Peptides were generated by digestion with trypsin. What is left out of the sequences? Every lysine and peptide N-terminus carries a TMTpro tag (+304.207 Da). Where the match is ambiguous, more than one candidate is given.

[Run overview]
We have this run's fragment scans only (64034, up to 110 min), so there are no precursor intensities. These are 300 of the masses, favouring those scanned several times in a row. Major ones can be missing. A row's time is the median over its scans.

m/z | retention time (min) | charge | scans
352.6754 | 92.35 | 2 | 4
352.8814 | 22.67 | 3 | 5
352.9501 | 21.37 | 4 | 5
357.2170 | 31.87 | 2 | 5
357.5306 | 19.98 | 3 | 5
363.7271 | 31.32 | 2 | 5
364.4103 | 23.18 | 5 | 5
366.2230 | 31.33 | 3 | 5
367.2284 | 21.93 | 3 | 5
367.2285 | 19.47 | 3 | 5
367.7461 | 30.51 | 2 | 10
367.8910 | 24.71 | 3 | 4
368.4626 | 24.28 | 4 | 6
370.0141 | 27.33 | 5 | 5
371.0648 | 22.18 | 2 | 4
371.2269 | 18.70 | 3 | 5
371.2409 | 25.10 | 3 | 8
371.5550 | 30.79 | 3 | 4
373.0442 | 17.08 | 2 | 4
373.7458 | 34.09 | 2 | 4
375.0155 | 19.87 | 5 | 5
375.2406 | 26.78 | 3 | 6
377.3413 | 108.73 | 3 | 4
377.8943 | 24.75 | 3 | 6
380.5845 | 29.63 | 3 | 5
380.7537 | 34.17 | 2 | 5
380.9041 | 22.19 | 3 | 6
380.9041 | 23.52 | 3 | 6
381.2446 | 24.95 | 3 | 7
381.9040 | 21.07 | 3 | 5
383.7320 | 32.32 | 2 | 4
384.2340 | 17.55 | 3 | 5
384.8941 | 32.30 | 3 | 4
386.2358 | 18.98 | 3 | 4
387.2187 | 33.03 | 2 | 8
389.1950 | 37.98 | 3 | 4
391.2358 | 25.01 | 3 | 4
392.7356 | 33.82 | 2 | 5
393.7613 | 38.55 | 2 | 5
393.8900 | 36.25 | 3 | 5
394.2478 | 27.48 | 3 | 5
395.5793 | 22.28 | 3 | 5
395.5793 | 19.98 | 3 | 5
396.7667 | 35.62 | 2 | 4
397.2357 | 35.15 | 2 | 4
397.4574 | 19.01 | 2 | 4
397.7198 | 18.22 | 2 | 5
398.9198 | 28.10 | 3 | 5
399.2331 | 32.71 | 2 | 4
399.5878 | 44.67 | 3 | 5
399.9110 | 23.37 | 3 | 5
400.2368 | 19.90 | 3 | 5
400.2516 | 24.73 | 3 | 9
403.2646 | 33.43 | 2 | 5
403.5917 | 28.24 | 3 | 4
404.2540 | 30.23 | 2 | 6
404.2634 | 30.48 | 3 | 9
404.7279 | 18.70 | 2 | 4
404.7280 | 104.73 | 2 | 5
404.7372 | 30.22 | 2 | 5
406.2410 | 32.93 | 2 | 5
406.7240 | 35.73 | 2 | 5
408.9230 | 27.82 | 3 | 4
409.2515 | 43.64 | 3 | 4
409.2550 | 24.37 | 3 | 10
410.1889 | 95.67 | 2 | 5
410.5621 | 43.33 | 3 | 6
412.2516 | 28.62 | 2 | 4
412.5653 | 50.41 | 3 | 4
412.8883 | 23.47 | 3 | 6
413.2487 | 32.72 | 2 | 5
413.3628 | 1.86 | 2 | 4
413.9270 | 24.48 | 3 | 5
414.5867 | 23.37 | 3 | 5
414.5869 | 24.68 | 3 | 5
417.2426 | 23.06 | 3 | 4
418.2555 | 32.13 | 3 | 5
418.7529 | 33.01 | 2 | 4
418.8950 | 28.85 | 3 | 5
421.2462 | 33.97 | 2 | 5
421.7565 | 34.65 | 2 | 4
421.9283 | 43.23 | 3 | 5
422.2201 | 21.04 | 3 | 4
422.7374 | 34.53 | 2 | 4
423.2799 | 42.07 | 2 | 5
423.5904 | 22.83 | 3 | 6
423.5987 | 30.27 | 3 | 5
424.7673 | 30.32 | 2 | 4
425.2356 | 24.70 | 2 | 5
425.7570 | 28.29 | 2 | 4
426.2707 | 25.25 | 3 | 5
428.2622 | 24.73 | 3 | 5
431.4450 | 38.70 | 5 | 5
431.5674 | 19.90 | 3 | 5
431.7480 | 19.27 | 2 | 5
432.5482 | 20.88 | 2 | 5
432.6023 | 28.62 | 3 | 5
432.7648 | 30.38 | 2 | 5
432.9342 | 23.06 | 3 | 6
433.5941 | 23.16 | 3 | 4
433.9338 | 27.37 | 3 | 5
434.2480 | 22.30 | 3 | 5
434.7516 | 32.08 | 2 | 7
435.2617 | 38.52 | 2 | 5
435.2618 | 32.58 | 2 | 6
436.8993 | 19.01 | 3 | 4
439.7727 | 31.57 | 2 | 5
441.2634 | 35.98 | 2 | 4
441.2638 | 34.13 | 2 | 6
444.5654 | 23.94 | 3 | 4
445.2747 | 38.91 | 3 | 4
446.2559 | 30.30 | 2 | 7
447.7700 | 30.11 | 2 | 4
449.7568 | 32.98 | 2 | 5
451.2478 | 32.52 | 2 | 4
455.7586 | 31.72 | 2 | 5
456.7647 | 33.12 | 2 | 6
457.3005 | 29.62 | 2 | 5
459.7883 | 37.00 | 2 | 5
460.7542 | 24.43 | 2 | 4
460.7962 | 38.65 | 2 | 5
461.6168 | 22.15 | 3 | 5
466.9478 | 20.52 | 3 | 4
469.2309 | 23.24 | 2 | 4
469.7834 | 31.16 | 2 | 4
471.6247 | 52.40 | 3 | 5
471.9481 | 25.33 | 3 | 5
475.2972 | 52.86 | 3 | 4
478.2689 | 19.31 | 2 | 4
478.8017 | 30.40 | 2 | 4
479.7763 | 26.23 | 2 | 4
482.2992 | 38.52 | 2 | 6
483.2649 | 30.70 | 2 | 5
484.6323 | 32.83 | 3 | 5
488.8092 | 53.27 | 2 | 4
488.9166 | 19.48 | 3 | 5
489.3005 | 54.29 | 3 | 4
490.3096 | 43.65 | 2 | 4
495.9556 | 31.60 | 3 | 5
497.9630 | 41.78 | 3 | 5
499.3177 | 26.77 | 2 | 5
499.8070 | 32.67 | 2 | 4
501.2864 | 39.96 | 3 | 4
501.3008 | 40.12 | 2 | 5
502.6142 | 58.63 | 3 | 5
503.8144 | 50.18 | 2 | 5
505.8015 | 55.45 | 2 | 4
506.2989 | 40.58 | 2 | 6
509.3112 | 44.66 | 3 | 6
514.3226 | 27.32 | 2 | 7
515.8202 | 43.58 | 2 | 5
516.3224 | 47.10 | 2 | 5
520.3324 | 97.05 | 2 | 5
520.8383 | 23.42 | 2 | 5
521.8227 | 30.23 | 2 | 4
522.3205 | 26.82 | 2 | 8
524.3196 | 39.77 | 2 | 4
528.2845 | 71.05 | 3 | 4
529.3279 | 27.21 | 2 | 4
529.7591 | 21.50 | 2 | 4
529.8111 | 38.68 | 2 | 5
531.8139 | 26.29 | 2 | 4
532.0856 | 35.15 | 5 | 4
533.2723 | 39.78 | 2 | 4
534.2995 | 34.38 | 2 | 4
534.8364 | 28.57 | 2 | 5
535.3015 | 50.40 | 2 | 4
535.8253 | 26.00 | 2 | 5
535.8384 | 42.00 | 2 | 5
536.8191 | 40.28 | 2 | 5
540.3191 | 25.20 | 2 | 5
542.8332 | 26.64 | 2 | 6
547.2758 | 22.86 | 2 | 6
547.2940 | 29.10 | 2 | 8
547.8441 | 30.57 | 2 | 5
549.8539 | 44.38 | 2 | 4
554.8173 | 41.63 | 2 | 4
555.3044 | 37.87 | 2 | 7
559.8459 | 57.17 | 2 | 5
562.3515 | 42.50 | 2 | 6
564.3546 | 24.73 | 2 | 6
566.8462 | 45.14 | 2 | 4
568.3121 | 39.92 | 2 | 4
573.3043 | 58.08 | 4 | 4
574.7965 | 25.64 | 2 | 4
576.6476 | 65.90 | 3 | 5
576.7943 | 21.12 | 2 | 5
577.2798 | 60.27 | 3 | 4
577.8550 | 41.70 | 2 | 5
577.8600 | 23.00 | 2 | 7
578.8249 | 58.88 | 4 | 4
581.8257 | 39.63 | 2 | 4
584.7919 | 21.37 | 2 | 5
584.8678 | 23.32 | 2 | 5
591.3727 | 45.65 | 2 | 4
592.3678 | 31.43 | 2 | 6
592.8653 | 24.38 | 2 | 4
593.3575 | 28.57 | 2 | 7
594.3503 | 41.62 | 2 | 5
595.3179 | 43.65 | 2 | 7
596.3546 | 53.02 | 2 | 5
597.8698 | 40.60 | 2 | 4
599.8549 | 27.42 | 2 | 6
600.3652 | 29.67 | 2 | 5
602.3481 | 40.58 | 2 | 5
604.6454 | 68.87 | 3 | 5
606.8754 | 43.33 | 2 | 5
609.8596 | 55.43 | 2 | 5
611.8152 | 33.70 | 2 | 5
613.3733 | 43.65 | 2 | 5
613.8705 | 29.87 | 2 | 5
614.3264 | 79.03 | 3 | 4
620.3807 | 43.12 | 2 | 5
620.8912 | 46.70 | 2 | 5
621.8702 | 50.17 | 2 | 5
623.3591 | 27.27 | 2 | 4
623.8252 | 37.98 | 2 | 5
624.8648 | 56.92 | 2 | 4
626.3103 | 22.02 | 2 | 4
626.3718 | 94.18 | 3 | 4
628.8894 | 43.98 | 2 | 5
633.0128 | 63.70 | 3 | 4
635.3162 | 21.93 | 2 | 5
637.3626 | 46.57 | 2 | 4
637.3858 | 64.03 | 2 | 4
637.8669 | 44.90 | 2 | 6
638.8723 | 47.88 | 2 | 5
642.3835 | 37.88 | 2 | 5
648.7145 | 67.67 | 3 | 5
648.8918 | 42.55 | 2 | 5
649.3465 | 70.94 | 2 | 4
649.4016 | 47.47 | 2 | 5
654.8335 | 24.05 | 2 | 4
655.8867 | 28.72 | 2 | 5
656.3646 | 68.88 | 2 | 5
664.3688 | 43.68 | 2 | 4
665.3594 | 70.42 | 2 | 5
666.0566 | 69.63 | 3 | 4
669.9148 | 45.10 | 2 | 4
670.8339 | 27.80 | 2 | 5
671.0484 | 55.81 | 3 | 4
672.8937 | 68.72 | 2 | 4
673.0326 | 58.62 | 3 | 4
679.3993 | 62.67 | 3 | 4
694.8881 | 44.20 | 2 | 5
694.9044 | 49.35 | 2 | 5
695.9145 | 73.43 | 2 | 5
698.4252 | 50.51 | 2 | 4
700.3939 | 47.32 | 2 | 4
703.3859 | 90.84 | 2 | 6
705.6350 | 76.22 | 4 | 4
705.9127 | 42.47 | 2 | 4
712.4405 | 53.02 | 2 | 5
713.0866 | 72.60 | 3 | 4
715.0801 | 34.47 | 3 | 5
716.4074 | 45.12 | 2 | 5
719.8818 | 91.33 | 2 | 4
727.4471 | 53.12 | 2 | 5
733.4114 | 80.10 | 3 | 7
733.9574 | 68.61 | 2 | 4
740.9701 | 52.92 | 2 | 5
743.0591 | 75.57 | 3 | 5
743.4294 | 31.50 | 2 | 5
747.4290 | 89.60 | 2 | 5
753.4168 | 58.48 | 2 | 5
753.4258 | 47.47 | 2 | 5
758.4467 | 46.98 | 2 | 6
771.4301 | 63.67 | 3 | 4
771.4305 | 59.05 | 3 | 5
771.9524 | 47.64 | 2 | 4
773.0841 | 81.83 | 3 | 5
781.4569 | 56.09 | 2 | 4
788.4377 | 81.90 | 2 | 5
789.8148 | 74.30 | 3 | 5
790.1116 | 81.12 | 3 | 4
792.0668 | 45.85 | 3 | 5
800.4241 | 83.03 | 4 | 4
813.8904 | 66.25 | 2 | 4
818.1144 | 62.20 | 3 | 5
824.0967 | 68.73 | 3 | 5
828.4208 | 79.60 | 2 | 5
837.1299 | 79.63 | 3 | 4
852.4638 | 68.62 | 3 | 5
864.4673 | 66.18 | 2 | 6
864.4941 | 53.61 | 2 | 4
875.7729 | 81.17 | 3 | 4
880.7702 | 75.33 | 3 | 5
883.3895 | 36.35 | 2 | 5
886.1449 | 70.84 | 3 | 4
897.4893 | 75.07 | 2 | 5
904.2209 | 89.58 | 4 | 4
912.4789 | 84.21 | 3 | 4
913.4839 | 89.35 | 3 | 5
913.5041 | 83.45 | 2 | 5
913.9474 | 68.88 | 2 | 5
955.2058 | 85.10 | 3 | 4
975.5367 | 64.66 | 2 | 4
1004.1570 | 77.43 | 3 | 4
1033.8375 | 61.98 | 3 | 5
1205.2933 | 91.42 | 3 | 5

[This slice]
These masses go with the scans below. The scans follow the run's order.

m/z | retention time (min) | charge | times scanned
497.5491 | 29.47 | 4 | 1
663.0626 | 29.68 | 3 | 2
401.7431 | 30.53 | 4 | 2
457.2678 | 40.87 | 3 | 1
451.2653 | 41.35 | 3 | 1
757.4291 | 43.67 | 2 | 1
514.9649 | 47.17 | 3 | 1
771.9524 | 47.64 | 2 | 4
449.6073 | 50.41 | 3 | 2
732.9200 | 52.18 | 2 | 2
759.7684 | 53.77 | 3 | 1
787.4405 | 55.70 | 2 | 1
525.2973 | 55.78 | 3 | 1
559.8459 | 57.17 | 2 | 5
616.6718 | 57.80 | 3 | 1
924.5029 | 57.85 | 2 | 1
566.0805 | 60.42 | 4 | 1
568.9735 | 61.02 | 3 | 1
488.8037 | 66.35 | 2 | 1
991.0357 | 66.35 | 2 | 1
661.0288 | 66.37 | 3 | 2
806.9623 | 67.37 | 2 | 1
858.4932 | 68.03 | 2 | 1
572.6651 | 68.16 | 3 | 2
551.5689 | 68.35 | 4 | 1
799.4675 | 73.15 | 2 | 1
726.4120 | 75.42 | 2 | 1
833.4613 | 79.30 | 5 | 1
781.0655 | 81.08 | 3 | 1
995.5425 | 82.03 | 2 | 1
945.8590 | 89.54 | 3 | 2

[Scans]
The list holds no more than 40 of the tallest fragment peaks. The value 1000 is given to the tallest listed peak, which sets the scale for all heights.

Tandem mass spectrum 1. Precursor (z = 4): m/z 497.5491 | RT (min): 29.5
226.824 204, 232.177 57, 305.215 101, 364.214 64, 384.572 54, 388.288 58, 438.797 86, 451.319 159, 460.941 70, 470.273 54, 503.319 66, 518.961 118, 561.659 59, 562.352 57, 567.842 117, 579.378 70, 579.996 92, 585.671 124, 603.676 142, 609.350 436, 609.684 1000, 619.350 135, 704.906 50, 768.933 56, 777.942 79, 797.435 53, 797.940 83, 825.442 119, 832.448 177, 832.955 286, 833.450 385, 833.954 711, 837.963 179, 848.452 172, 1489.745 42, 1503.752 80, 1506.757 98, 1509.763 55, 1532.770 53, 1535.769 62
Fragment annotation:
m/z 451.319: y(1) +K
m/z 579.378: y(2) +Q
m/z 384.572: b(4)+++
m/z 704.906: b(6)++ +QE
m/z 470.273: b(6)+++
m/z 768.933: b(7)++ +Q
m/z 562.352: y(2)-NH3
m/z 438.797: b(2)-NH3++
m/z 503.319: b(3)-NH3++
m/z 567.842: b(4)-NH3++
m/z 305.215: intact tag
What it could be: {"KREEQEQK": "90%"}

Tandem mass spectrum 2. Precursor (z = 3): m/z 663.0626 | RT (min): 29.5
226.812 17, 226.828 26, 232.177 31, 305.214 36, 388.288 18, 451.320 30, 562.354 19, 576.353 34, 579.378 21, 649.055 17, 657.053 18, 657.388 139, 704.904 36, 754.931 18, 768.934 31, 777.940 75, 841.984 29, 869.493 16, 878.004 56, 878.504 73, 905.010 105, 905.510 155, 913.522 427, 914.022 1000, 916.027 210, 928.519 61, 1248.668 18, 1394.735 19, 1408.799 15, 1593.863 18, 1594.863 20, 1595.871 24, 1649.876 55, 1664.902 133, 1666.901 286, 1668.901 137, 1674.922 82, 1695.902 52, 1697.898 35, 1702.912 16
Same neutral mass as scan 1, in a different charge state and at about the same time. Recurring here: scan 1's b(6)++, b(7)++, y(1) and y(2).
Fragment annotation:
m/z 451.320: y(1) +K
m/z 579.378: y(2) +Q
m/z 576.353: b(4)++
m/z 1408.799: b(6) +QE
m/z 704.904: b(6)++
m/z 768.934: b(7)++ +Q
m/z 562.354: y(2)-NH3
m/z 657.053: parent-H2O+++
m/z 657.388: parent-NH3+++
m/z 305.214: intact tag
What it could be: {"KREEQEQK": "90%"}

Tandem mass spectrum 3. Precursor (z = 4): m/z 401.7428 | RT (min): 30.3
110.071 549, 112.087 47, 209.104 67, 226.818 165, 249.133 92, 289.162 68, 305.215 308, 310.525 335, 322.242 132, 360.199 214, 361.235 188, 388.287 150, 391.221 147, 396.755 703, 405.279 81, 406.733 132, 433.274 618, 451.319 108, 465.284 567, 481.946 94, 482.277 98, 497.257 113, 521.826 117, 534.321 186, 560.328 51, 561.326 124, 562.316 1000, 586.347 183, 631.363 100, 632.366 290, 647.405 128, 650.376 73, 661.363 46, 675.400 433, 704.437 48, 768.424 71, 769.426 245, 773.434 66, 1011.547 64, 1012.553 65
Fragment annotation:
m/z 451.319: y(1) +K
m/z 361.235: y(4)++ +GGR
m/z 396.755: y(5)++ +A
m/z 465.284: y(6)++ +H
m/z 310.525: y(6)+++
m/z 521.826: y(7)++ +L
m/z 586.347: y(8)++ +E
m/z 433.274: b(1) +Q
m/z 562.316: b(2) +E
m/z 675.400: b(3) +L
m/z 406.733: b(4)++ +H
m/z 704.437: y(4)-NH3
m/z 405.279: a(1)
m/z 534.321: a(2)
m/z 647.405: a(3)
m/z 209.104: int(HA)
m/z 110.071: imm. H
m/z 112.087: imm. R-NH3
m/z 305.215: intact tag
What it could be: {"QELHAGGRK": "99%"}

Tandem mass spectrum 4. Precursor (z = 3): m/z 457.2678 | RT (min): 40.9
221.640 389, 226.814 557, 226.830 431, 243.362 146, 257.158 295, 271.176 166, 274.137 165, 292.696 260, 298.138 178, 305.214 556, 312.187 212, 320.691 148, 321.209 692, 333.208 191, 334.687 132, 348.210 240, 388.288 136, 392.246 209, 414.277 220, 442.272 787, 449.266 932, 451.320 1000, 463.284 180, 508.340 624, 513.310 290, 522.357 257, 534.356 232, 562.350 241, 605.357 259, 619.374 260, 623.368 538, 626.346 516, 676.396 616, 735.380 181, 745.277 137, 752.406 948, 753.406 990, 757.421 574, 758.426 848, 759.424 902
Fragment annotation:
m/z 451.320: y(1) +K
m/z 508.340: y(2) +G
m/z 623.368: y(3) +D
m/z 312.187: y(3)++
m/z 392.246: b(1) +S
m/z 449.266: b(2) +G
m/z 562.350: b(3) +I
m/z 619.374: b(4) +G
m/z 676.396: b(5) +G
m/z 605.357: y(3)-H2O
m/z 534.356: a(3)
m/z 305.214: intact tag
What it could be: {"SGIGGADGK": "99%"}

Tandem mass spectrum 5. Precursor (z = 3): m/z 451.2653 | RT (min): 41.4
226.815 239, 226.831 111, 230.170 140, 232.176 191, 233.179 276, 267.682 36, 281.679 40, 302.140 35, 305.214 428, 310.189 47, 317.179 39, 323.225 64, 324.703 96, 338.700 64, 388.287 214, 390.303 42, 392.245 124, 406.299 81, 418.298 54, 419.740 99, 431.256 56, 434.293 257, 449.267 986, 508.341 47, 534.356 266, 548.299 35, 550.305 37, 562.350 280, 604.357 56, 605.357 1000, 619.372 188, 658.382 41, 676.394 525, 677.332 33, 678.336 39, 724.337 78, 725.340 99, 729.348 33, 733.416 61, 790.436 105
Relative to scan 4, the neutral mass is about 18.01 Da lighter. The peaks in common include scan 4's b(1), b(2), b(3), b(4), b(5) and y(2). Moved by the same mass: that scan's y(3) to 605.357.
Fragment annotation:
m/z 508.341: y(2) +GK
m/z 605.357: y(3) +D(-18.01)
m/z 338.700: y(4)++ +A
m/z 733.416: y(5) +G
m/z 790.436: y(6) +G
m/z 392.245: b(1) +S
m/z 449.267: b(2) +G
m/z 562.350: b(3) +I
m/z 619.372: b(4) +G
m/z 676.394: b(5) +G
m/z 434.293: y(1)-NH3
m/z 431.256: b(2)-H2O
m/z 658.382: b(5)-H2O
m/z 534.356: a(3)
m/z 305.214: intact tag
What it could be: {"SGIGGAD(-18.01)GK": "90%"}

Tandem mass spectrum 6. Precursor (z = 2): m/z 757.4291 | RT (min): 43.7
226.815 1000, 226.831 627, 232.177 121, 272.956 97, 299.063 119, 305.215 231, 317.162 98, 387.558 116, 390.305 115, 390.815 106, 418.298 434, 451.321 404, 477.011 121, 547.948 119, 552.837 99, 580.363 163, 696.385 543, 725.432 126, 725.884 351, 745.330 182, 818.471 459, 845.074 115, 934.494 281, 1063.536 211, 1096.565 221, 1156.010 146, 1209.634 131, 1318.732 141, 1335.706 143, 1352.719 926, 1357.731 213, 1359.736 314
Fragment annotation:
m/z 451.321: y(1) +K
m/z 580.363: y(2) +E
m/z 818.471: y(4) +TH
m/z 1096.565: y(6) +YD
m/z 418.298: b(1) +I
m/z 696.385: b(3) +YD
m/z 934.494: b(5) +TH
m/z 1063.536: b(6) +E
m/z 390.305: a(1)
m/z 305.215: intact tag
What it could be: {"IYDTHEK": "85%"}

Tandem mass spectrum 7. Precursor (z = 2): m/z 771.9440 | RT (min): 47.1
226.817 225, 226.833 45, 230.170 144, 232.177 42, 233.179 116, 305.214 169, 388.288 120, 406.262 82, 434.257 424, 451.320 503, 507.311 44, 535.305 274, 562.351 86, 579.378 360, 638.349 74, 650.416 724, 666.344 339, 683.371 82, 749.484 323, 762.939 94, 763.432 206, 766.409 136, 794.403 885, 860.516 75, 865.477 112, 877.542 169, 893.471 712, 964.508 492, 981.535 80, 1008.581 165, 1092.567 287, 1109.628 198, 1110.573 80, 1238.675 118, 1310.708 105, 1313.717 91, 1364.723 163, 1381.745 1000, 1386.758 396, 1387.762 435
Fragment annotation:
m/z 451.320: y(1) +K
m/z 579.378: y(2) +Q
m/z 650.416: y(3) +A
m/z 749.484: y(4) +V
m/z 877.542: y(5) +Q
m/z 1008.581: y(6) +M
m/z 1109.628: y(7) +T
m/z 434.257: b(1) +E
m/z 535.305: b(2) +T
m/z 666.344: b(3) +M
m/z 794.403: b(4) +Q
m/z 893.471: b(5) +V
m/z 964.508: b(6) +A
m/z 1092.567: b(7) +Q
m/z 562.351: y(2)-NH3
m/z 860.516: y(5)-NH3
m/z 406.262: a(1)
m/z 507.311: a(2)
m/z 638.349: a(3)
m/z 766.409: a(4)
m/z 865.477: a(5)
m/z 762.939: parent-H2O++
m/z 763.432: parent-NH3++
m/z 305.214: intact tag
What it could be: {"ETMQVAQK": "99%"}

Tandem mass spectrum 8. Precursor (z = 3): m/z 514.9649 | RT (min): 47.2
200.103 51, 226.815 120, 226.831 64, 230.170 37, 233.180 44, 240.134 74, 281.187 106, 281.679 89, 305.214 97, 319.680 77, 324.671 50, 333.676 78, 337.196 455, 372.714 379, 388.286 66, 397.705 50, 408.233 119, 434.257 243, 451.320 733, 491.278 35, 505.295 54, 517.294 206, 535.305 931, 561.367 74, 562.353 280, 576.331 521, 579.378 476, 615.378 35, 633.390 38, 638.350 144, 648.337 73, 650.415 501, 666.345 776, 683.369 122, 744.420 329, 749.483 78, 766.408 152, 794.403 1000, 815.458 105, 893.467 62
Same neutral mass as scan 7, in a different charge state and at about the same time. The peaks in common include that scan's b(2), b(3), b(4), b(5), y(1), y(2), y(3) and y(4).
Fragment annotation:
m/z 451.320: y(1) +K
m/z 579.378: y(2) +Q
m/z 650.415: y(3) +A
m/z 749.483: y(4) +V
m/z 434.257: b(1) +E
m/z 535.305: b(2) +T
m/z 666.345: b(3) +M
m/z 794.403: b(4) +Q
m/z 893.467: b(5) +V
m/z 561.367: y(2)-H2O
m/z 562.353: y(2)-NH3
m/z 281.679: y(2)-NH3++
m/z 633.390: y(3)-NH3
m/z 517.294: b(2)-H2O
m/z 648.337: b(3)-H2O
m/z 638.350: a(3)
m/z 766.408: a(4)
m/z 200.103: int(AQ)
m/z 305.214: intact tag
What it could be: {"ETMQVAQK": "99%"}

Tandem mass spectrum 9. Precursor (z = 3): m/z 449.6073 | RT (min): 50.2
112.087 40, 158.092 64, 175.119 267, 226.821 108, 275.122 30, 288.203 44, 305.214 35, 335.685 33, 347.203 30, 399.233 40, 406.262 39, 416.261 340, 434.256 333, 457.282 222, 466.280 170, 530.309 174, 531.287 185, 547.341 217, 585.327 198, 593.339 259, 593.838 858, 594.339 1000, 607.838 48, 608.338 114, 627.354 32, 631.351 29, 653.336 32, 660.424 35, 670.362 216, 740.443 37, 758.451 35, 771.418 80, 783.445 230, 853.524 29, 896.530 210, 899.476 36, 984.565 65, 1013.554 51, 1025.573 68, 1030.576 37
Fragment annotation:
m/z 175.119: y(1) +R
m/z 288.203: y(2) +L
m/z 416.261: y(3) +Q
m/z 531.287: y(4) +D
m/z 457.282: y(7)++ +ILR
m/z 434.256: b(1) +E
m/z 547.341: b(2) +I
m/z 660.424: b(3) +L
m/z 466.280: b(5)++ +RD
m/z 530.309: b(6)++ +Q
m/z 158.092: y(1)-NH3
m/z 399.233: y(3)-NH3
m/z 670.362: y(5)-NH3
m/z 335.685: y(5)-NH3++
m/z 783.445: y(6)-NH3
m/z 896.530: y(7)-NH3
m/z 406.262: a(1)
m/z 112.087: imm. R-NH3
m/z 305.214: intact tag
What it could be: {"EILRDQLR": "99%"}

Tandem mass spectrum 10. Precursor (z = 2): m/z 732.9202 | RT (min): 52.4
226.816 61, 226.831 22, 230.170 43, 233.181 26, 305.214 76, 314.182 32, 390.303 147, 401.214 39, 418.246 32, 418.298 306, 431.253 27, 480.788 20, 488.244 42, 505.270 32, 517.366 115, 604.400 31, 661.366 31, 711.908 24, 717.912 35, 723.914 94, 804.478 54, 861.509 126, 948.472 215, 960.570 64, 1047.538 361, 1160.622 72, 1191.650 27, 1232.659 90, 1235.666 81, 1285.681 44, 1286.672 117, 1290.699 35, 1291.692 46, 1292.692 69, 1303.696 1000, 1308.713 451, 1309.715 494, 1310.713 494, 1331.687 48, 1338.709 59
Fragment annotation:
m/z 418.246: y(4)
m/z 505.270: y(5) +S
m/z 661.366: y(7) +GV
m/z 948.472: y(10) +SEA
m/z 1047.538: y(11) +V
m/z 418.298: b(1) +I
m/z 517.366: b(2) +V
m/z 604.400: b(3) +S
m/z 804.478: b(5) +EA
m/z 861.509: b(6) +G
m/z 960.570: b(7) +V
m/z 1191.650: b(10) +SSG
m/z 1290.699: b(11) +V
m/z 314.182: y(3)-NH3
m/z 401.214: y(4)-NH3
m/z 488.244: y(5)-NH3
m/z 390.303: a(1)
m/z 723.914: parent-H2O++
m/z 305.214: intact tag
m/z 1291.692: b(11) iso1
m/z 1292.692: b(11) iso2
What it could be: {"IVSEAGVSSGVR": "99%"}

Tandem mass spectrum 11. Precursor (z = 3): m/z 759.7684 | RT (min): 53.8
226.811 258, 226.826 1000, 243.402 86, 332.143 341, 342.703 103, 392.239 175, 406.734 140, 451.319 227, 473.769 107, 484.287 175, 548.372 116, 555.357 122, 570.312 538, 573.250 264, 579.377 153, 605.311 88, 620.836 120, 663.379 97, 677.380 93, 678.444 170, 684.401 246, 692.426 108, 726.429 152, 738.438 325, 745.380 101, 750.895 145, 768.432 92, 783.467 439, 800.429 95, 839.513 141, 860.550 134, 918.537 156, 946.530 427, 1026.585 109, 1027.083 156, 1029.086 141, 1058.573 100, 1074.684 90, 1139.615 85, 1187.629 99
Fragment annotation:
m/z 451.319: y(1) +K
m/z 579.377: y(2) +Q
m/z 678.444: y(3) +V
m/z 484.287: b(3)++ +KDD
m/z 1139.615: b(5) +GN(+0.98)
m/z 570.312: b(5)++
m/z 620.836: b(6)++ +T
m/z 677.380: b(7)++ +I
m/z 750.895: b(8)++ +M(+15.99)
m/z 800.429: b(9)++ +V
m/z 860.550: y(5)-CH4SO
m/z 1074.684: y(7)-CH4SO
m/z 738.438: parent-CH4SO+++
What it could be: {"KDDGN(+0.98)TIM(+15.99)VVQK": "98%"}

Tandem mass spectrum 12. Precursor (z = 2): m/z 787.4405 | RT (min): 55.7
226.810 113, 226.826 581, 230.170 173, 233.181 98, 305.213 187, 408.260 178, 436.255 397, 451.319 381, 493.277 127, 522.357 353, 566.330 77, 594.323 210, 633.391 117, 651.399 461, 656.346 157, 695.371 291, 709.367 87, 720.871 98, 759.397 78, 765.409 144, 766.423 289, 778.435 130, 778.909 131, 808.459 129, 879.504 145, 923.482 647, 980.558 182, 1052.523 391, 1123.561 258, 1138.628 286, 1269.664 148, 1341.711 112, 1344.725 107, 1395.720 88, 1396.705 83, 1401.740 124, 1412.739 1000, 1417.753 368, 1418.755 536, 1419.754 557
Fragment annotation:
m/z 451.319: y(1) +K
m/z 522.357: y(2) +A
m/z 651.399: y(3) +E
m/z 766.423: y(4) +D
m/z 879.504: y(5) +L
m/z 980.558: y(6) +T
m/z 1138.628: y(8) +GT
m/z 436.255: b(1) +M
m/z 493.277: b(2) +G
m/z 594.323: b(3) +T
m/z 695.371: b(4) +T
m/z 808.459: b(5) +L
m/z 923.482: b(6) +D
m/z 1052.523: b(7) +E
m/z 1123.561: b(8) +A
m/z 633.391: y(3)-H2O
m/z 408.260: a(1)
m/z 566.330: a(3)
m/z 778.435: parent-H2O++
m/z 305.213: intact tag
What it could be: {"MGTTLDEAK": "99%"}

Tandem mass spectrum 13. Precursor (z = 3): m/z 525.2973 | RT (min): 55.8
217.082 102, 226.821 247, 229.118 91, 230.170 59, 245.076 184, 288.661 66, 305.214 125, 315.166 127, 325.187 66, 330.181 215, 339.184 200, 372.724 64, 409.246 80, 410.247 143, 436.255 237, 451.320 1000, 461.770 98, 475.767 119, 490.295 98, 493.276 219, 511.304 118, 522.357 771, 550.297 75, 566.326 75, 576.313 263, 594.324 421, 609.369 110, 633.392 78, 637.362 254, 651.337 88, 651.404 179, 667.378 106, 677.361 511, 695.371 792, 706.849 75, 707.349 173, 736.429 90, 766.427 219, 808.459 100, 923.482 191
Same neutral mass as scan 12, at another charge and at about the same time. Recurring here: scan 12's b(3), b(4), b(5), b(6), y(1), y(2), y(3) and y(4).
Fragment annotation:
m/z 451.320: y(1) +K
m/z 522.357: y(2) +A
m/z 651.404: y(3) +E
m/z 766.427: y(4) +D
m/z 436.255: b(1) +M
m/z 493.276: b(2) +G
m/z 594.324: b(3) +T
m/z 695.371: b(4) +T
m/z 808.459: b(5) +L
m/z 923.482: b(6) +D
m/z 633.392: y(3)-H2O
m/z 576.313: b(3)-H2O
m/z 677.361: b(4)-H2O
m/z 566.326: a(3)
m/z 667.378: a(4)
m/z 217.082: int(DE-CO)
m/z 229.118: int(LD)
m/z 245.076: int(DE)
m/z 305.214: intact tag
What it could be: {"MGTTLDEAK": "99%"}

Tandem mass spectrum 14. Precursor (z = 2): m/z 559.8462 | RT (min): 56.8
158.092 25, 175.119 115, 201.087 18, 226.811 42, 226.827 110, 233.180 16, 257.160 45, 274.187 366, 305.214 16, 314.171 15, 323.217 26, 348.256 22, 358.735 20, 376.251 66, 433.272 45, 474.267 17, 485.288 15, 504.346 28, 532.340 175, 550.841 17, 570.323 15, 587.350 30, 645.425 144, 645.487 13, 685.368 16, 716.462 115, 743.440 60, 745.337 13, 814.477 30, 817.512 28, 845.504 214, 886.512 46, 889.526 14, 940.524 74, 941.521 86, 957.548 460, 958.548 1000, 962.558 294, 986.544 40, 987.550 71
Fragment annotation:
m/z 175.119: y(1) +R
m/z 274.187: y(2) +V
m/z 474.267: y(4) +AE
m/z 587.350: y(5) +L
m/z 743.440: y(7) +GV
m/z 376.251: b(1) +A
m/z 433.272: b(2) +G
m/z 532.340: b(3) +V
m/z 645.425: b(4) +L
m/z 716.462: b(5) +A
m/z 845.504: b(6) +E
m/z 158.092: y(1)-NH3
m/z 257.160: y(2)-NH3
m/z 570.323: y(5)-NH3
m/z 348.256: a(1)
m/z 504.346: a(3)
m/z 817.512: a(6)
m/z 550.841: parent-H2O++
m/z 314.171: int(LAE)
m/z 305.214: intact tag
What it could be: {"AGVLAEVR": "99%"}

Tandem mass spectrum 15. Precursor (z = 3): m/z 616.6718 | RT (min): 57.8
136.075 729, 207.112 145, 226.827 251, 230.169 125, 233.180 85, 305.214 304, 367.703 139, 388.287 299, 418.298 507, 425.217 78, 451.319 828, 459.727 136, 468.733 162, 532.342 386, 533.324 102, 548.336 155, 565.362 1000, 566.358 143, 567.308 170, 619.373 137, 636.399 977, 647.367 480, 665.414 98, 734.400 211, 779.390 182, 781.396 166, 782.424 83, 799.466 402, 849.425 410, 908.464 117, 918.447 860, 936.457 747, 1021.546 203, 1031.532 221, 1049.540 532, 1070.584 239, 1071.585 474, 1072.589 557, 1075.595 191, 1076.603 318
Fragment annotation:
m/z 451.319: y(1) +K
m/z 565.362: y(2) +N
m/z 636.399: y(3) +A
m/z 799.466: y(4) +Y
m/z 418.298: b(1) +I
m/z 532.342: b(2) +N
m/z 647.367: b(3) +N(+0.98)
m/z 734.400: b(4) +S
m/z 849.425: b(5) +D
m/z 936.457: b(6) +S
m/z 1049.540: b(7) +L
m/z 548.336: y(2)-NH3
m/z 918.447: b(6)-H2O
m/z 1031.532: b(7)-H2O
m/z 619.373: a(3)
m/z 908.464: a(6)
m/z 1021.546: a(7)
m/z 136.075: imm. Y
m/z 305.214: intact tag
What it could be: {"INN(+0.98)SDSLYANK": "75%", "IN(+0.98)NSDSLYANK": "20%"}
Localization is not certain.

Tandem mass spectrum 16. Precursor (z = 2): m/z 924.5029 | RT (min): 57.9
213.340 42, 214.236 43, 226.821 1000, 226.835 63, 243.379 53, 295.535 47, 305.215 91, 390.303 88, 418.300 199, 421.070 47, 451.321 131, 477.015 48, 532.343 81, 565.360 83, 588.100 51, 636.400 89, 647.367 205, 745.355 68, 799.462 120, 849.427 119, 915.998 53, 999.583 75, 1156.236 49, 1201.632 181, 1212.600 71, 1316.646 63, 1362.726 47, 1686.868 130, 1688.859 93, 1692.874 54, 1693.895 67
Fragment annotation:
m/z 451.321: y(1) +K
m/z 565.360: y(2) +N
m/z 636.400: y(3) +A
m/z 799.462: y(4) +Y
m/z 999.583: y(6) +SL
m/z 1201.632: y(8) +SD
m/z 1316.646: y(9) +N(+0.98)
m/z 418.300: b(1) +I
m/z 532.343: b(2) +N
m/z 647.367: b(3) +N(+0.98)
m/z 849.427: b(5) +SD
m/z 1212.600: b(8) +SLY
m/z 390.303: a(1)
m/z 915.998: parent-NH3++
m/z 305.215: intact tag
What it could be: {"INN(+0.98)SDSLYANK": "99%"}

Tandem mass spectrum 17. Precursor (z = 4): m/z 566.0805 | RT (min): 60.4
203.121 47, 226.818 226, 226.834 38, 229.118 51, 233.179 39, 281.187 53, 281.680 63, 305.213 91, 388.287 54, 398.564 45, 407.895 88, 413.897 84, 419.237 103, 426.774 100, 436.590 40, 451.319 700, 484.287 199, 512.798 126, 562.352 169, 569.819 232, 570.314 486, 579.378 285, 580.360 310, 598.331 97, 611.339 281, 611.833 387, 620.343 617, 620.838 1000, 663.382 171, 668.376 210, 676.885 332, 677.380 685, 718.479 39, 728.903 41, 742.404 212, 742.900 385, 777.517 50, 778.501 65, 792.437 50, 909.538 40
Relative to scan 11, the neutral mass is about 15.99 Da lighter. The peaks in common include that scan's b(3)++, b(5)++, b(6)++, b(7)++, y(1) and y(2). Shifted by that mass, divided by the ion's charge: scan 11's b(8)++ to 742.900, b(9)++ to 792.437.
Fragment annotation:
m/z 451.319: y(1) +K
m/z 579.378: y(2) +Q
m/z 777.517: y(4) +VV
m/z 426.774: b(2)++ +KD
m/z 484.287: b(3)++ +D
m/z 512.798: b(4)++ +G
m/z 570.314: b(5)++ +N(+0.98)
m/z 620.838: b(6)++ +T
m/z 677.380: b(7)++ +I
m/z 742.900: b(8)++ +M
m/z 792.437: b(9)++ +V
m/z 562.352: y(2)-NH3
m/z 281.680: y(2)-NH3++
m/z 611.833: b(6)-H2O++
m/z 668.376: b(7)-H2O++
m/z 305.213: intact tag
What it could be: {"KDDGN(+0.98)TIMVVQK": "80%", "KDDGNTIMVVQ(+0.98)K": "10%"}
Localization is not certain.

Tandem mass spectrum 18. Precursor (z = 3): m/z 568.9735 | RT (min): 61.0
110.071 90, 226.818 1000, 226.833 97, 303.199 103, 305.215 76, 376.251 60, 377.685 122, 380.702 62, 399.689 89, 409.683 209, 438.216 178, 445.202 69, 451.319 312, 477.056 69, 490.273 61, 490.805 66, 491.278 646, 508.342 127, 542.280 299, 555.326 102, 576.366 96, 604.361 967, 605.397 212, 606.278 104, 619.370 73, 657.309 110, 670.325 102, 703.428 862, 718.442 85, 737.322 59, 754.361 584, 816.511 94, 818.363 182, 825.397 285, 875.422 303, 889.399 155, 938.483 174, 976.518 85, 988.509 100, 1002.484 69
Fragment annotation:
m/z 606.278: y(4)
m/z 818.363: y(6) +PD
m/z 409.683: y(6)++
m/z 889.399: y(7) +A
m/z 445.202: y(7)++
m/z 1002.484: y(8) +I
m/z 376.251: b(1) +A
m/z 491.278: b(2) +D
m/z 604.361: b(3) +I
m/z 703.428: b(4) +V
m/z 816.511: b(5) +I
m/z 657.309: y(5)-CH4SO
m/z 754.361: y(6)-CH4SO
m/z 377.685: y(6)-CH4SO++
m/z 825.397: y(7)-CH4SO
m/z 938.483: y(8)-CH4SO
m/z 542.280: y(9)-H2O++
m/z 576.366: a(3)
m/z 110.071: imm. H
m/z 305.215: intact tag
What it could be: {"ADIVIAPDM(+15.99)HFR": "99%"}

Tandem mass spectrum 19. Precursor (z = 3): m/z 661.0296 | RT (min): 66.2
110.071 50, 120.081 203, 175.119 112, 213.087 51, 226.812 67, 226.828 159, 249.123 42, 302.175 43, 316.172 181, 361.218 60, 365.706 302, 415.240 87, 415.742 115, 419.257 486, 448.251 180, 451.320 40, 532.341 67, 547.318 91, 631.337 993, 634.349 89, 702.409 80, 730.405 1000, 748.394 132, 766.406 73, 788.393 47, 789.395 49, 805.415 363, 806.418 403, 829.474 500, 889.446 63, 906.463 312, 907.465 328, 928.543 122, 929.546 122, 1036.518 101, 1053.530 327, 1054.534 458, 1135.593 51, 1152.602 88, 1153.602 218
Fragment annotation:
m/z 175.119: y(1) +R
m/z 361.218: y(3) +SV
m/z 448.251: y(4) +S
m/z 547.318: y(5) +V
m/z 634.349: y(6) +S
m/z 748.394: y(7) +N
m/z 805.415: y(8) +G
m/z 906.463: y(9) +T
m/z 1053.530: y(10) +F
m/z 1152.602: y(11) +V
m/z 419.257: b(1) +N
m/z 631.337: b(3) +PD
m/z 730.405: b(4) +V
m/z 829.474: b(5) +V
m/z 928.543: b(6) +V
m/z 788.393: y(8)-NH3
m/z 702.409: a(4)
m/z 213.087: int(PD)
m/z 249.123: int(FT)
m/z 120.081: imm. F
m/z 907.465: y(9) iso1
m/z 929.546: b(6) iso1
What it could be: {"NPDVVVFTGNSVSSVR": "99%"}

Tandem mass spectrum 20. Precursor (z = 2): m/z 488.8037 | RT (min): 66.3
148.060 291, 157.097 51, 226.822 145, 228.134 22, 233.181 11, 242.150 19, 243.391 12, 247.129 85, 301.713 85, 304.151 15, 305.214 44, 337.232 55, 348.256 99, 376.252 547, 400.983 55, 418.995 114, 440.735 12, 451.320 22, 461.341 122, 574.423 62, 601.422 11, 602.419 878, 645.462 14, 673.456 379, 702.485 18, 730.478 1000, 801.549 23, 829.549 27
Fragment annotation:
m/z 148.060: y(1) +E
m/z 247.129: y(2) +V
m/z 304.151: y(3) +G
m/z 376.252: b(1) +A
m/z 602.419: b(3) +II
m/z 673.456: b(4) +A
m/z 730.478: b(5) +G
m/z 829.549: b(6) +V
m/z 348.256: a(1)
m/z 461.341: a(2)
m/z 574.423: a(3)
m/z 645.462: a(4)
m/z 702.485: a(5)
m/z 801.549: a(6)
m/z 157.097: int(GV)
m/z 228.134: int(AGV)
m/z 242.150: int(IAG)
m/z 305.214: intact tag
What it could be: {"AIIAGVE": "85%"}

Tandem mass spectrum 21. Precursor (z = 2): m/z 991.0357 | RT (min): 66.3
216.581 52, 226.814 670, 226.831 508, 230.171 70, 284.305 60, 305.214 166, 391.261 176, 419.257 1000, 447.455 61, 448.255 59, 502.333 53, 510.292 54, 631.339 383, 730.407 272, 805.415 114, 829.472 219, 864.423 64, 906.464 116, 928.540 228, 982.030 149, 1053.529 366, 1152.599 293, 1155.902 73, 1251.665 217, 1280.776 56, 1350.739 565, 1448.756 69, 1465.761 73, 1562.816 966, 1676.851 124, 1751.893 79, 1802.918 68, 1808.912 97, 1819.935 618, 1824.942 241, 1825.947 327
The same neutral mass as scan 19, at another charge and at about the same time. The peaks in common include that scan's b(4), b(5), b(6), y(4), y(8), y(9), y(10) and y(11).
Fragment annotation:
m/z 448.255: y(4)
m/z 805.415: y(8)
m/z 906.464: y(9) +T
m/z 1053.529: y(10) +F
m/z 1152.599: y(11) +V
m/z 1251.665: y(12) +V
m/z 1350.739: y(13) +V
m/z 1465.761: y(14) +D
m/z 1562.816: y(15) +P
m/z 419.257: b(1) +N
m/z 631.339: b(3) +PD
m/z 730.407: b(4) +V
m/z 829.472: b(5) +V
m/z 928.540: b(6) +V
m/z 391.261: a(1)
m/z 982.030: parent-H2O++
m/z 510.292: int(PDVVV)
m/z 305.214: intact tag
What it could be: {"NPDVVVFTGNSVSSVR": "99%"}

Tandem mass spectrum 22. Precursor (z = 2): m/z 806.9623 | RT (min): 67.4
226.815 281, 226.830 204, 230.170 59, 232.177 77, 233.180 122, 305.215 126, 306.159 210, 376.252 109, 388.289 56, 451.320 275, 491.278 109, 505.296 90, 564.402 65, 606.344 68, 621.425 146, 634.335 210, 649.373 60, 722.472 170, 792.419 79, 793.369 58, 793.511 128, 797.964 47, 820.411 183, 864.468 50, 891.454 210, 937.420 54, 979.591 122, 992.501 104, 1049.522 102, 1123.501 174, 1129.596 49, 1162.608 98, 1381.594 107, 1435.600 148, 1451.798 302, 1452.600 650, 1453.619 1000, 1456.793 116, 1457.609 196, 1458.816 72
Fragment annotation:
m/z 451.320: y(1) +K
m/z 564.402: y(2) +L
m/z 621.425: y(3) +G
m/z 722.472: y(4) +T
m/z 793.511: y(5) +A
m/z 979.591: y(6) +W
m/z 376.252: b(1) +A
m/z 505.296: b(2) +E
m/z 634.335: b(3) +Q(+0.98)
m/z 820.411: b(4) +W
m/z 891.454: b(5) +A
m/z 992.501: b(6) +T
m/z 1049.522: b(7) +G
m/z 1162.608: b(8) +L
m/z 606.344: a(3)
m/z 792.419: a(4)
m/z 797.964: parent-H2O++
m/z 305.215: intact tag
What it could be: {"AEQ(+0.98)WATGLK": "99%"}

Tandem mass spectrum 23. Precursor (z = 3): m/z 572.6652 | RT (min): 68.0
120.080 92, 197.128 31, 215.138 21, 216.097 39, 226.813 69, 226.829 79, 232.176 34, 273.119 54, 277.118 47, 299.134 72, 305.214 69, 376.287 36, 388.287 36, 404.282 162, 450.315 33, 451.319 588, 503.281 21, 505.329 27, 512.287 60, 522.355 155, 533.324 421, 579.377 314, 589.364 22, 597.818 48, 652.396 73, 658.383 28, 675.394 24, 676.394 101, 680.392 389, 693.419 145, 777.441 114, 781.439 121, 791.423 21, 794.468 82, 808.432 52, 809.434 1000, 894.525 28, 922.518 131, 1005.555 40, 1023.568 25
Fragment annotation:
m/z 451.319: y(1) +K
m/z 522.355: y(2) +A
m/z 579.377: y(3) +G
m/z 693.419: y(4) +N
m/z 794.468: y(5) +T
m/z 404.282: b(1) +V
m/z 533.324: b(2) +E
m/z 680.392: b(3) +F
m/z 809.434: b(4) +E
m/z 922.518: b(5) +I
m/z 1023.568: b(6) +T
m/z 676.394: y(4)-NH3
m/z 777.441: y(5)-NH3
m/z 791.423: b(4)-H2O
m/z 1005.555: b(6)-H2O
m/z 376.287: a(1)
m/z 505.329: a(2)
m/z 652.396: a(3)
m/z 781.439: a(4)
m/z 894.525: a(5)
m/z 197.128: int(IT-H2O)
m/z 215.138: int(IT)
m/z 216.097: int(TN)
m/z 273.119: int(TNG)
m/z 277.118: int(EF)
m/z 120.080: imm. F
m/z 305.214: intact tag
What it could be: {"VEFEITNGAK": "99%"}

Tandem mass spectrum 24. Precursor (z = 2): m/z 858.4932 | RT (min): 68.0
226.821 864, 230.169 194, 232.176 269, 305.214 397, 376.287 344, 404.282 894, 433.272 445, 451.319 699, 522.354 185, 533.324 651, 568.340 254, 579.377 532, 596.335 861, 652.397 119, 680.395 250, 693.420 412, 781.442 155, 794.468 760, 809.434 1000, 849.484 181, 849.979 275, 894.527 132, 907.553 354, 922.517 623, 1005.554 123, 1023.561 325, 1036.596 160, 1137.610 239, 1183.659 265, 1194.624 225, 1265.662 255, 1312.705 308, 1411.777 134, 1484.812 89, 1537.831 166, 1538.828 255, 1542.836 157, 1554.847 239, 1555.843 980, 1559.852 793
Same neutral mass as scan 23, at another charge and at about the same time. The peaks in common include that scan's b(4), b(5), b(6), y(1), y(2), y(3), y(4) and y(5).
Fragment annotation:
m/z 451.319: y(1) +K
m/z 522.354: y(2) +A
m/z 579.377: y(3) +G
m/z 693.420: y(4) +N
m/z 794.468: y(5) +T
m/z 907.553: y(6) +I
m/z 1036.596: y(7) +E
m/z 1183.659: y(8) +F
m/z 1312.705: y(9) +E
m/z 404.282: b(1) +V
m/z 533.324: b(2) +E
m/z 680.395: b(3) +F
m/z 809.434: b(4) +E
m/z 922.517: b(5) +I
m/z 1023.561: b(6) +T
m/z 1137.610: b(7) +N
m/z 1194.624: b(8) +G
m/z 1265.662: b(9) +A
m/z 1005.554: b(6)-H2O
m/z 376.287: a(1)
m/z 652.397: a(3)
m/z 781.442: a(4)
m/z 894.527: a(5)
m/z 849.484: parent-H2O++
m/z 849.979: parent-NH3++
m/z 305.214: intact tag
What it could be: {"VEFEITNGAK": "99%"}

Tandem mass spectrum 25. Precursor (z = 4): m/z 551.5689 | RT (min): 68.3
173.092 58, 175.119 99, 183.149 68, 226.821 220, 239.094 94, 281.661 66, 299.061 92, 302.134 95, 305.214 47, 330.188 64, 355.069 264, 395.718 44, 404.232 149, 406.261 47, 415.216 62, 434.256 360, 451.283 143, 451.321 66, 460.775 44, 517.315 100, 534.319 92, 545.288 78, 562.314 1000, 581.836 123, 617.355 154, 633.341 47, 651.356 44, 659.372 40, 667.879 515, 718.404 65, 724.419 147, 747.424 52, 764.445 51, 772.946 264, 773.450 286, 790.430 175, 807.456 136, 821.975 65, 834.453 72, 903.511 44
Fragment annotation:
m/z 175.119: y(1) +R
m/z 807.456: y(6)
m/z 404.232: y(6)++
m/z 460.775: y(7)++ +L
m/z 517.315: y(8)++ +L
m/z 581.836: y(9)++ +E
m/z 617.355: y(10)++ +A
m/z 667.879: y(11)++ +T
m/z 724.419: y(12)++ +I
m/z 772.946: y(13)++ +P
m/z 434.256: b(1) +E
m/z 562.314: b(2) +Q
m/z 659.372: b(3) +P
m/z 790.430: y(6)-NH3
m/z 395.718: y(6)-NH3++
m/z 903.511: y(7)-NH3
m/z 545.288: b(2)-NH3
m/z 406.261: a(1)
m/z 534.319: a(2)
m/z 173.092: int(TA)
m/z 302.134: int(TAE)
m/z 415.216: int(ITAE)
m/z 633.341: int(PEIHR)
m/z 305.214: intact tag
m/z 773.450: y(13)++ iso1
What it could be: {"EQPPITAELLPEIHRR": "99%"}

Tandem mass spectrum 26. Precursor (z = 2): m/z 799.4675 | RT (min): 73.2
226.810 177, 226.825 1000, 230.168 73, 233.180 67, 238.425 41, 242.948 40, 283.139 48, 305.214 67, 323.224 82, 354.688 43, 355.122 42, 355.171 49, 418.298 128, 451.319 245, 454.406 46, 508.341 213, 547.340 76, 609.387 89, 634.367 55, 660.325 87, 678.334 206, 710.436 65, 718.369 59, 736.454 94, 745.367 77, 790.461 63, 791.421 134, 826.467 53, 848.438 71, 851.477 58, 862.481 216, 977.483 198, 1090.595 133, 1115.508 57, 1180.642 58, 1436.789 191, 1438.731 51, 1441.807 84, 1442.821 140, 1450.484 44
Fragment annotation:
m/z 451.319: y(1) +K
m/z 508.341: y(2) +G
m/z 736.454: y(4) +LD
m/z 851.477: y(5) +D
m/z 1180.642: y(8) +ESL
m/z 418.298: b(1) +L
m/z 547.340: b(2) +E
m/z 634.367: b(3) +S
m/z 862.481: b(5) +LD
m/z 1090.595: b(7) +LD
m/z 790.461: parent-H2O++
m/z 305.214: intact tag
What it could be: {"LESLDLDGK": "99%"}

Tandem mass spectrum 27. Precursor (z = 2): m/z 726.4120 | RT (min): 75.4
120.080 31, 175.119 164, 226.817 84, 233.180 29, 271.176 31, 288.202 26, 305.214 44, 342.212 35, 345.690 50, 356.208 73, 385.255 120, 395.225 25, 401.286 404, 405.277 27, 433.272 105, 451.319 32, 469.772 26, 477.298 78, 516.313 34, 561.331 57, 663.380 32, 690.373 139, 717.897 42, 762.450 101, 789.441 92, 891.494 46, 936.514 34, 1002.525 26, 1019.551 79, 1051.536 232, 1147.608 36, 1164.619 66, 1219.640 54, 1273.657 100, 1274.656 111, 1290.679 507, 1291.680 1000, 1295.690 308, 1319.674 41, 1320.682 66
Fragment annotation:
m/z 175.119: y(1) +R
m/z 288.202: y(2) +I
m/z 401.286: y(3) +L
m/z 516.313: y(4) +D
m/z 663.380: y(5) +F
m/z 762.450: y(6) +V
m/z 891.494: y(7) +E
m/z 1019.551: y(8) +Q
m/z 433.272: b(1) +Q
m/z 561.331: b(2) +Q
m/z 690.373: b(3) +E
m/z 789.441: b(4) +V
m/z 936.514: b(5) +F
m/z 1051.536: b(6) +D
m/z 1164.619: b(7) +L
m/z 271.176: y(2)-NH3
m/z 1002.525: y(8)-NH3
m/z 405.277: a(1)
m/z 717.897: parent-NH3++
m/z 120.080: imm. F
m/z 305.214: intact tag
What it could be: {"QQEVFDLIR": "99%"}

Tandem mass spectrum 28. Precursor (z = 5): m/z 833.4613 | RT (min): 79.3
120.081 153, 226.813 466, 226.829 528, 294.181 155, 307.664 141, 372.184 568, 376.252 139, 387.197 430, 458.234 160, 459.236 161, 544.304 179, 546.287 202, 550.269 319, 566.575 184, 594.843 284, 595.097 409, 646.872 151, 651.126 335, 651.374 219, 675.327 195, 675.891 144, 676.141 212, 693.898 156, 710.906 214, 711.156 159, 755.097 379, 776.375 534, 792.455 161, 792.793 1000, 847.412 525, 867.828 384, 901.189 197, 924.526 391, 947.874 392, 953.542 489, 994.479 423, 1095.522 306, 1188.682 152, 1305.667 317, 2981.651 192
Fragment annotation:
m/z 546.287: y(4)
m/z 675.327: y(5) +E
m/z 776.375: y(6) +T
m/z 847.412: y(7) +A
m/z 994.479: y(8) +F
m/z 1095.522: y(9) +T
m/z 1305.667: y(11) +PL
m/z 307.664: b(3)++ +GDH
m/z 372.184: b(4)++ +E
m/z 550.269: b(7)++ +LNE
m/z 544.304: b(9)+++ +VK
m/z 755.097: b(12)+++ +AEK
m/z 1188.682: b(13)++ +L
m/z 792.793: b(13)+++
m/z 867.828: b(15)+++ +PQ
m/z 924.526: b(17)+++ +VA
m/z 953.542: b(18)+++ +S
m/z 120.081: imm. F
What it could be: {"GDHELNEVKAEKLPQVASPLTFATEEEIR": "99%"}

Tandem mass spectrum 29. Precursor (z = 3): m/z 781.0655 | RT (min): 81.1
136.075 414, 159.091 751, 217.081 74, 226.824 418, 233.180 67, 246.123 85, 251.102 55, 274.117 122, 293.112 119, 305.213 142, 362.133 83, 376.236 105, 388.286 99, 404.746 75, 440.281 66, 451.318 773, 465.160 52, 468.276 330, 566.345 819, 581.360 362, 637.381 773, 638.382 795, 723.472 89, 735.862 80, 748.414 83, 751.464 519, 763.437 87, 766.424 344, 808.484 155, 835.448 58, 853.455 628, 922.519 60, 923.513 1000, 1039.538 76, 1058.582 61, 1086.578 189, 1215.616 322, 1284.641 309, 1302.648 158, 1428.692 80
Fragment annotation:
m/z 451.318: y(1) +K
m/z 566.345: y(2) +D
m/z 637.381: y(3) +A
m/z 766.424: y(4) +E
m/z 853.455: y(5) +S
m/z 1039.538: y(6) +W
m/z 468.276: b(1) +Y
m/z 581.360: b(2) +L
m/z 638.382: b(3) +G
m/z 751.464: b(4) +I
m/z 808.484: b(5) +G
m/z 923.513: b(6) +D
m/z 1086.578: b(7) +Y
m/z 1215.616: b(8) +E
m/z 1302.648: b(9) +S
m/z 748.414: y(4)-H2O
m/z 835.448: y(5)-H2O
m/z 1284.641: b(9)-H2O
m/z 440.281: a(1)
m/z 723.472: a(4)
m/z 1058.582: a(7)
m/z 217.081: int(ES)
m/z 246.123: int(SW-CO)
m/z 274.117: int(SW)
m/z 293.112: int(YE)
m/z 465.160: int(GDYE)
m/z 136.075: imm. Y
m/z 159.091: imm. W
m/z 305.213: intact tag
What it could be: {"YLGIGDYESWSEADK": "99%"}

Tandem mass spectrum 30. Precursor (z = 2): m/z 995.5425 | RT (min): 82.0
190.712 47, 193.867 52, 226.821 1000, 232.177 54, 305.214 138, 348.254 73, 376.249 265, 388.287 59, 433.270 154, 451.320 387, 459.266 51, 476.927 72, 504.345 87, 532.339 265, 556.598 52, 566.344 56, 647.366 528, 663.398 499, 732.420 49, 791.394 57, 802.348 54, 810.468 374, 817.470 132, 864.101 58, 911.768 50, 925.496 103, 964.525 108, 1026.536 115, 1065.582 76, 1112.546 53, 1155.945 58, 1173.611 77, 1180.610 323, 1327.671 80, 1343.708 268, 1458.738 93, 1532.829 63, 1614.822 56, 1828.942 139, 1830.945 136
Fragment annotation:
m/z 451.320: y(1) +K
m/z 566.344: y(2) +D
m/z 663.398: y(3) +P
m/z 810.468: y(4) +F
m/z 925.496: y(5) +D
m/z 1026.536: y(6) +T
m/z 1173.611: y(7) +F
m/z 1343.708: y(9) +GL
m/z 1458.738: y(10) +D
m/z 1614.822: y(12) +GV
m/z 376.249: b(1) +A
m/z 433.270: b(2) +G
m/z 532.339: b(3) +V
m/z 647.366: b(4) +D
m/z 817.470: b(6) +GL
m/z 1065.582: b(8) +FT
m/z 1180.610: b(9) +D
m/z 1327.671: b(10) +F
m/z 348.254: a(1)
m/z 504.345: a(3)
m/z 305.214: intact tag
What it could be: {"AGVDGLFTDFPDK": "99%"}

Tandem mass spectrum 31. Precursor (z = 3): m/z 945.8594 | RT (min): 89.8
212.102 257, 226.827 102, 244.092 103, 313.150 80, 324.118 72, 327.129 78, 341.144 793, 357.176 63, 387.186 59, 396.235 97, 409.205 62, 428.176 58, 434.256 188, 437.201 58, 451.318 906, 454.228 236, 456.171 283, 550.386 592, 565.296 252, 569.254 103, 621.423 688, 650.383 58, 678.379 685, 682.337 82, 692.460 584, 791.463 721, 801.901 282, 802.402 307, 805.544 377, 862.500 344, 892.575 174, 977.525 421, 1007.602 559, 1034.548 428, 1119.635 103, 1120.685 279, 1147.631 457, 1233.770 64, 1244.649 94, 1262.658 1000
Fragment annotation:
m/z 451.318: y(1) +K
m/z 550.386: y(2) +V
m/z 621.423: y(3) +A
m/z 692.460: y(4) +A
m/z 805.544: y(5) +L
m/z 892.575: y(6) +S
m/z 1007.602: y(7) +N(+0.98)
m/z 1120.685: y(8) +L
m/z 1233.770: y(9) +L
m/z 434.256: b(1) +E
m/z 565.296: b(2) +M
m/z 678.379: b(3) +L
m/z 791.463: b(4) +I
m/z 862.500: b(5) +A
m/z 977.525: b(6) +D
m/z 1034.548: b(7) +G
m/z 1147.631: b(8) +I
m/z 1262.658: b(9) +D
m/z 1244.649: b(9)-H2O
m/z 650.383: a(3)
m/z 1119.635: a(8)
m/z 212.102: int(PN)
m/z 244.092: int(NE)
m/z 327.129: int(DPN)
m/z 341.144: int(PNE)
m/z 357.176: int(NEL)
m/z 387.186: int(N(+0.98)SLA)
m/z 454.228: int(PNEL)
m/z 456.171: int(DPNE)
m/z 682.337: int(PNELLN(+0.98))
What it could be: {"EMLIADGIDPNELLN(+0.98)SLAAVK": "99%"}

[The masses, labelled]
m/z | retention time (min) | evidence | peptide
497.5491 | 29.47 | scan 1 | KREEQEQK
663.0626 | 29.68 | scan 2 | KREEQEQK
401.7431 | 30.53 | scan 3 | QELHAGGRK
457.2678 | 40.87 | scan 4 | SGIGGADGK
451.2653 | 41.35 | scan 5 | SGIGGAD(-18.01)GK
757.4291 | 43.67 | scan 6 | IYDTHEK
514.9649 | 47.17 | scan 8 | ETMQVAQK
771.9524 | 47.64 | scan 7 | ETMQVAQK
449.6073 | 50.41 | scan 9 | EILRDQLR
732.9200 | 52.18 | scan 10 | IVSEAGVSSGVR
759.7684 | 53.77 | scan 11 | KDDGN(+0.98)TIM(+15.99)VVQK
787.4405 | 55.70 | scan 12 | MGTTLDEAK
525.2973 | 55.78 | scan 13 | MGTTLDEAK
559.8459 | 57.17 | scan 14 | AGVLAEVR
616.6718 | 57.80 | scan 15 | INN(+0.98)SDSLYANK (site uncertain)
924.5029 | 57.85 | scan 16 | INN(+0.98)SDSLYANK
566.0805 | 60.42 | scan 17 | KDDGN(+0.98)TIMVVQK (site uncertain)
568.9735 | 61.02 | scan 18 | ADIVIAPDM(+15.99)HFR
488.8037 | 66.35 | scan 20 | AIIAGVE
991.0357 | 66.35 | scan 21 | NPDVVVFTGNSVSSVR
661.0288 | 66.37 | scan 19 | NPDVVVFTGNSVSSVR
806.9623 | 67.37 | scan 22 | AEQ(+0.98)WATGLK
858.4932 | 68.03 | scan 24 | VEFEITNGAK
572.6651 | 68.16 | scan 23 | VEFEITNGAK
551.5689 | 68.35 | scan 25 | EQPPITAELLPEIHRR
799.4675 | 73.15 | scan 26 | LESLDLDGK
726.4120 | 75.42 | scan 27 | QQEVFDLIR
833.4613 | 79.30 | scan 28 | GDHELNEVKAEKLPQVASPLTFATEEEIR
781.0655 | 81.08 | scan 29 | YLGIGDYESWSEADK
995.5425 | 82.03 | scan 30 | AGVDGLFTDFPDK
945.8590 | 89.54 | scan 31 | EMLIADGIDPNELLN(+0.98)SLAAVK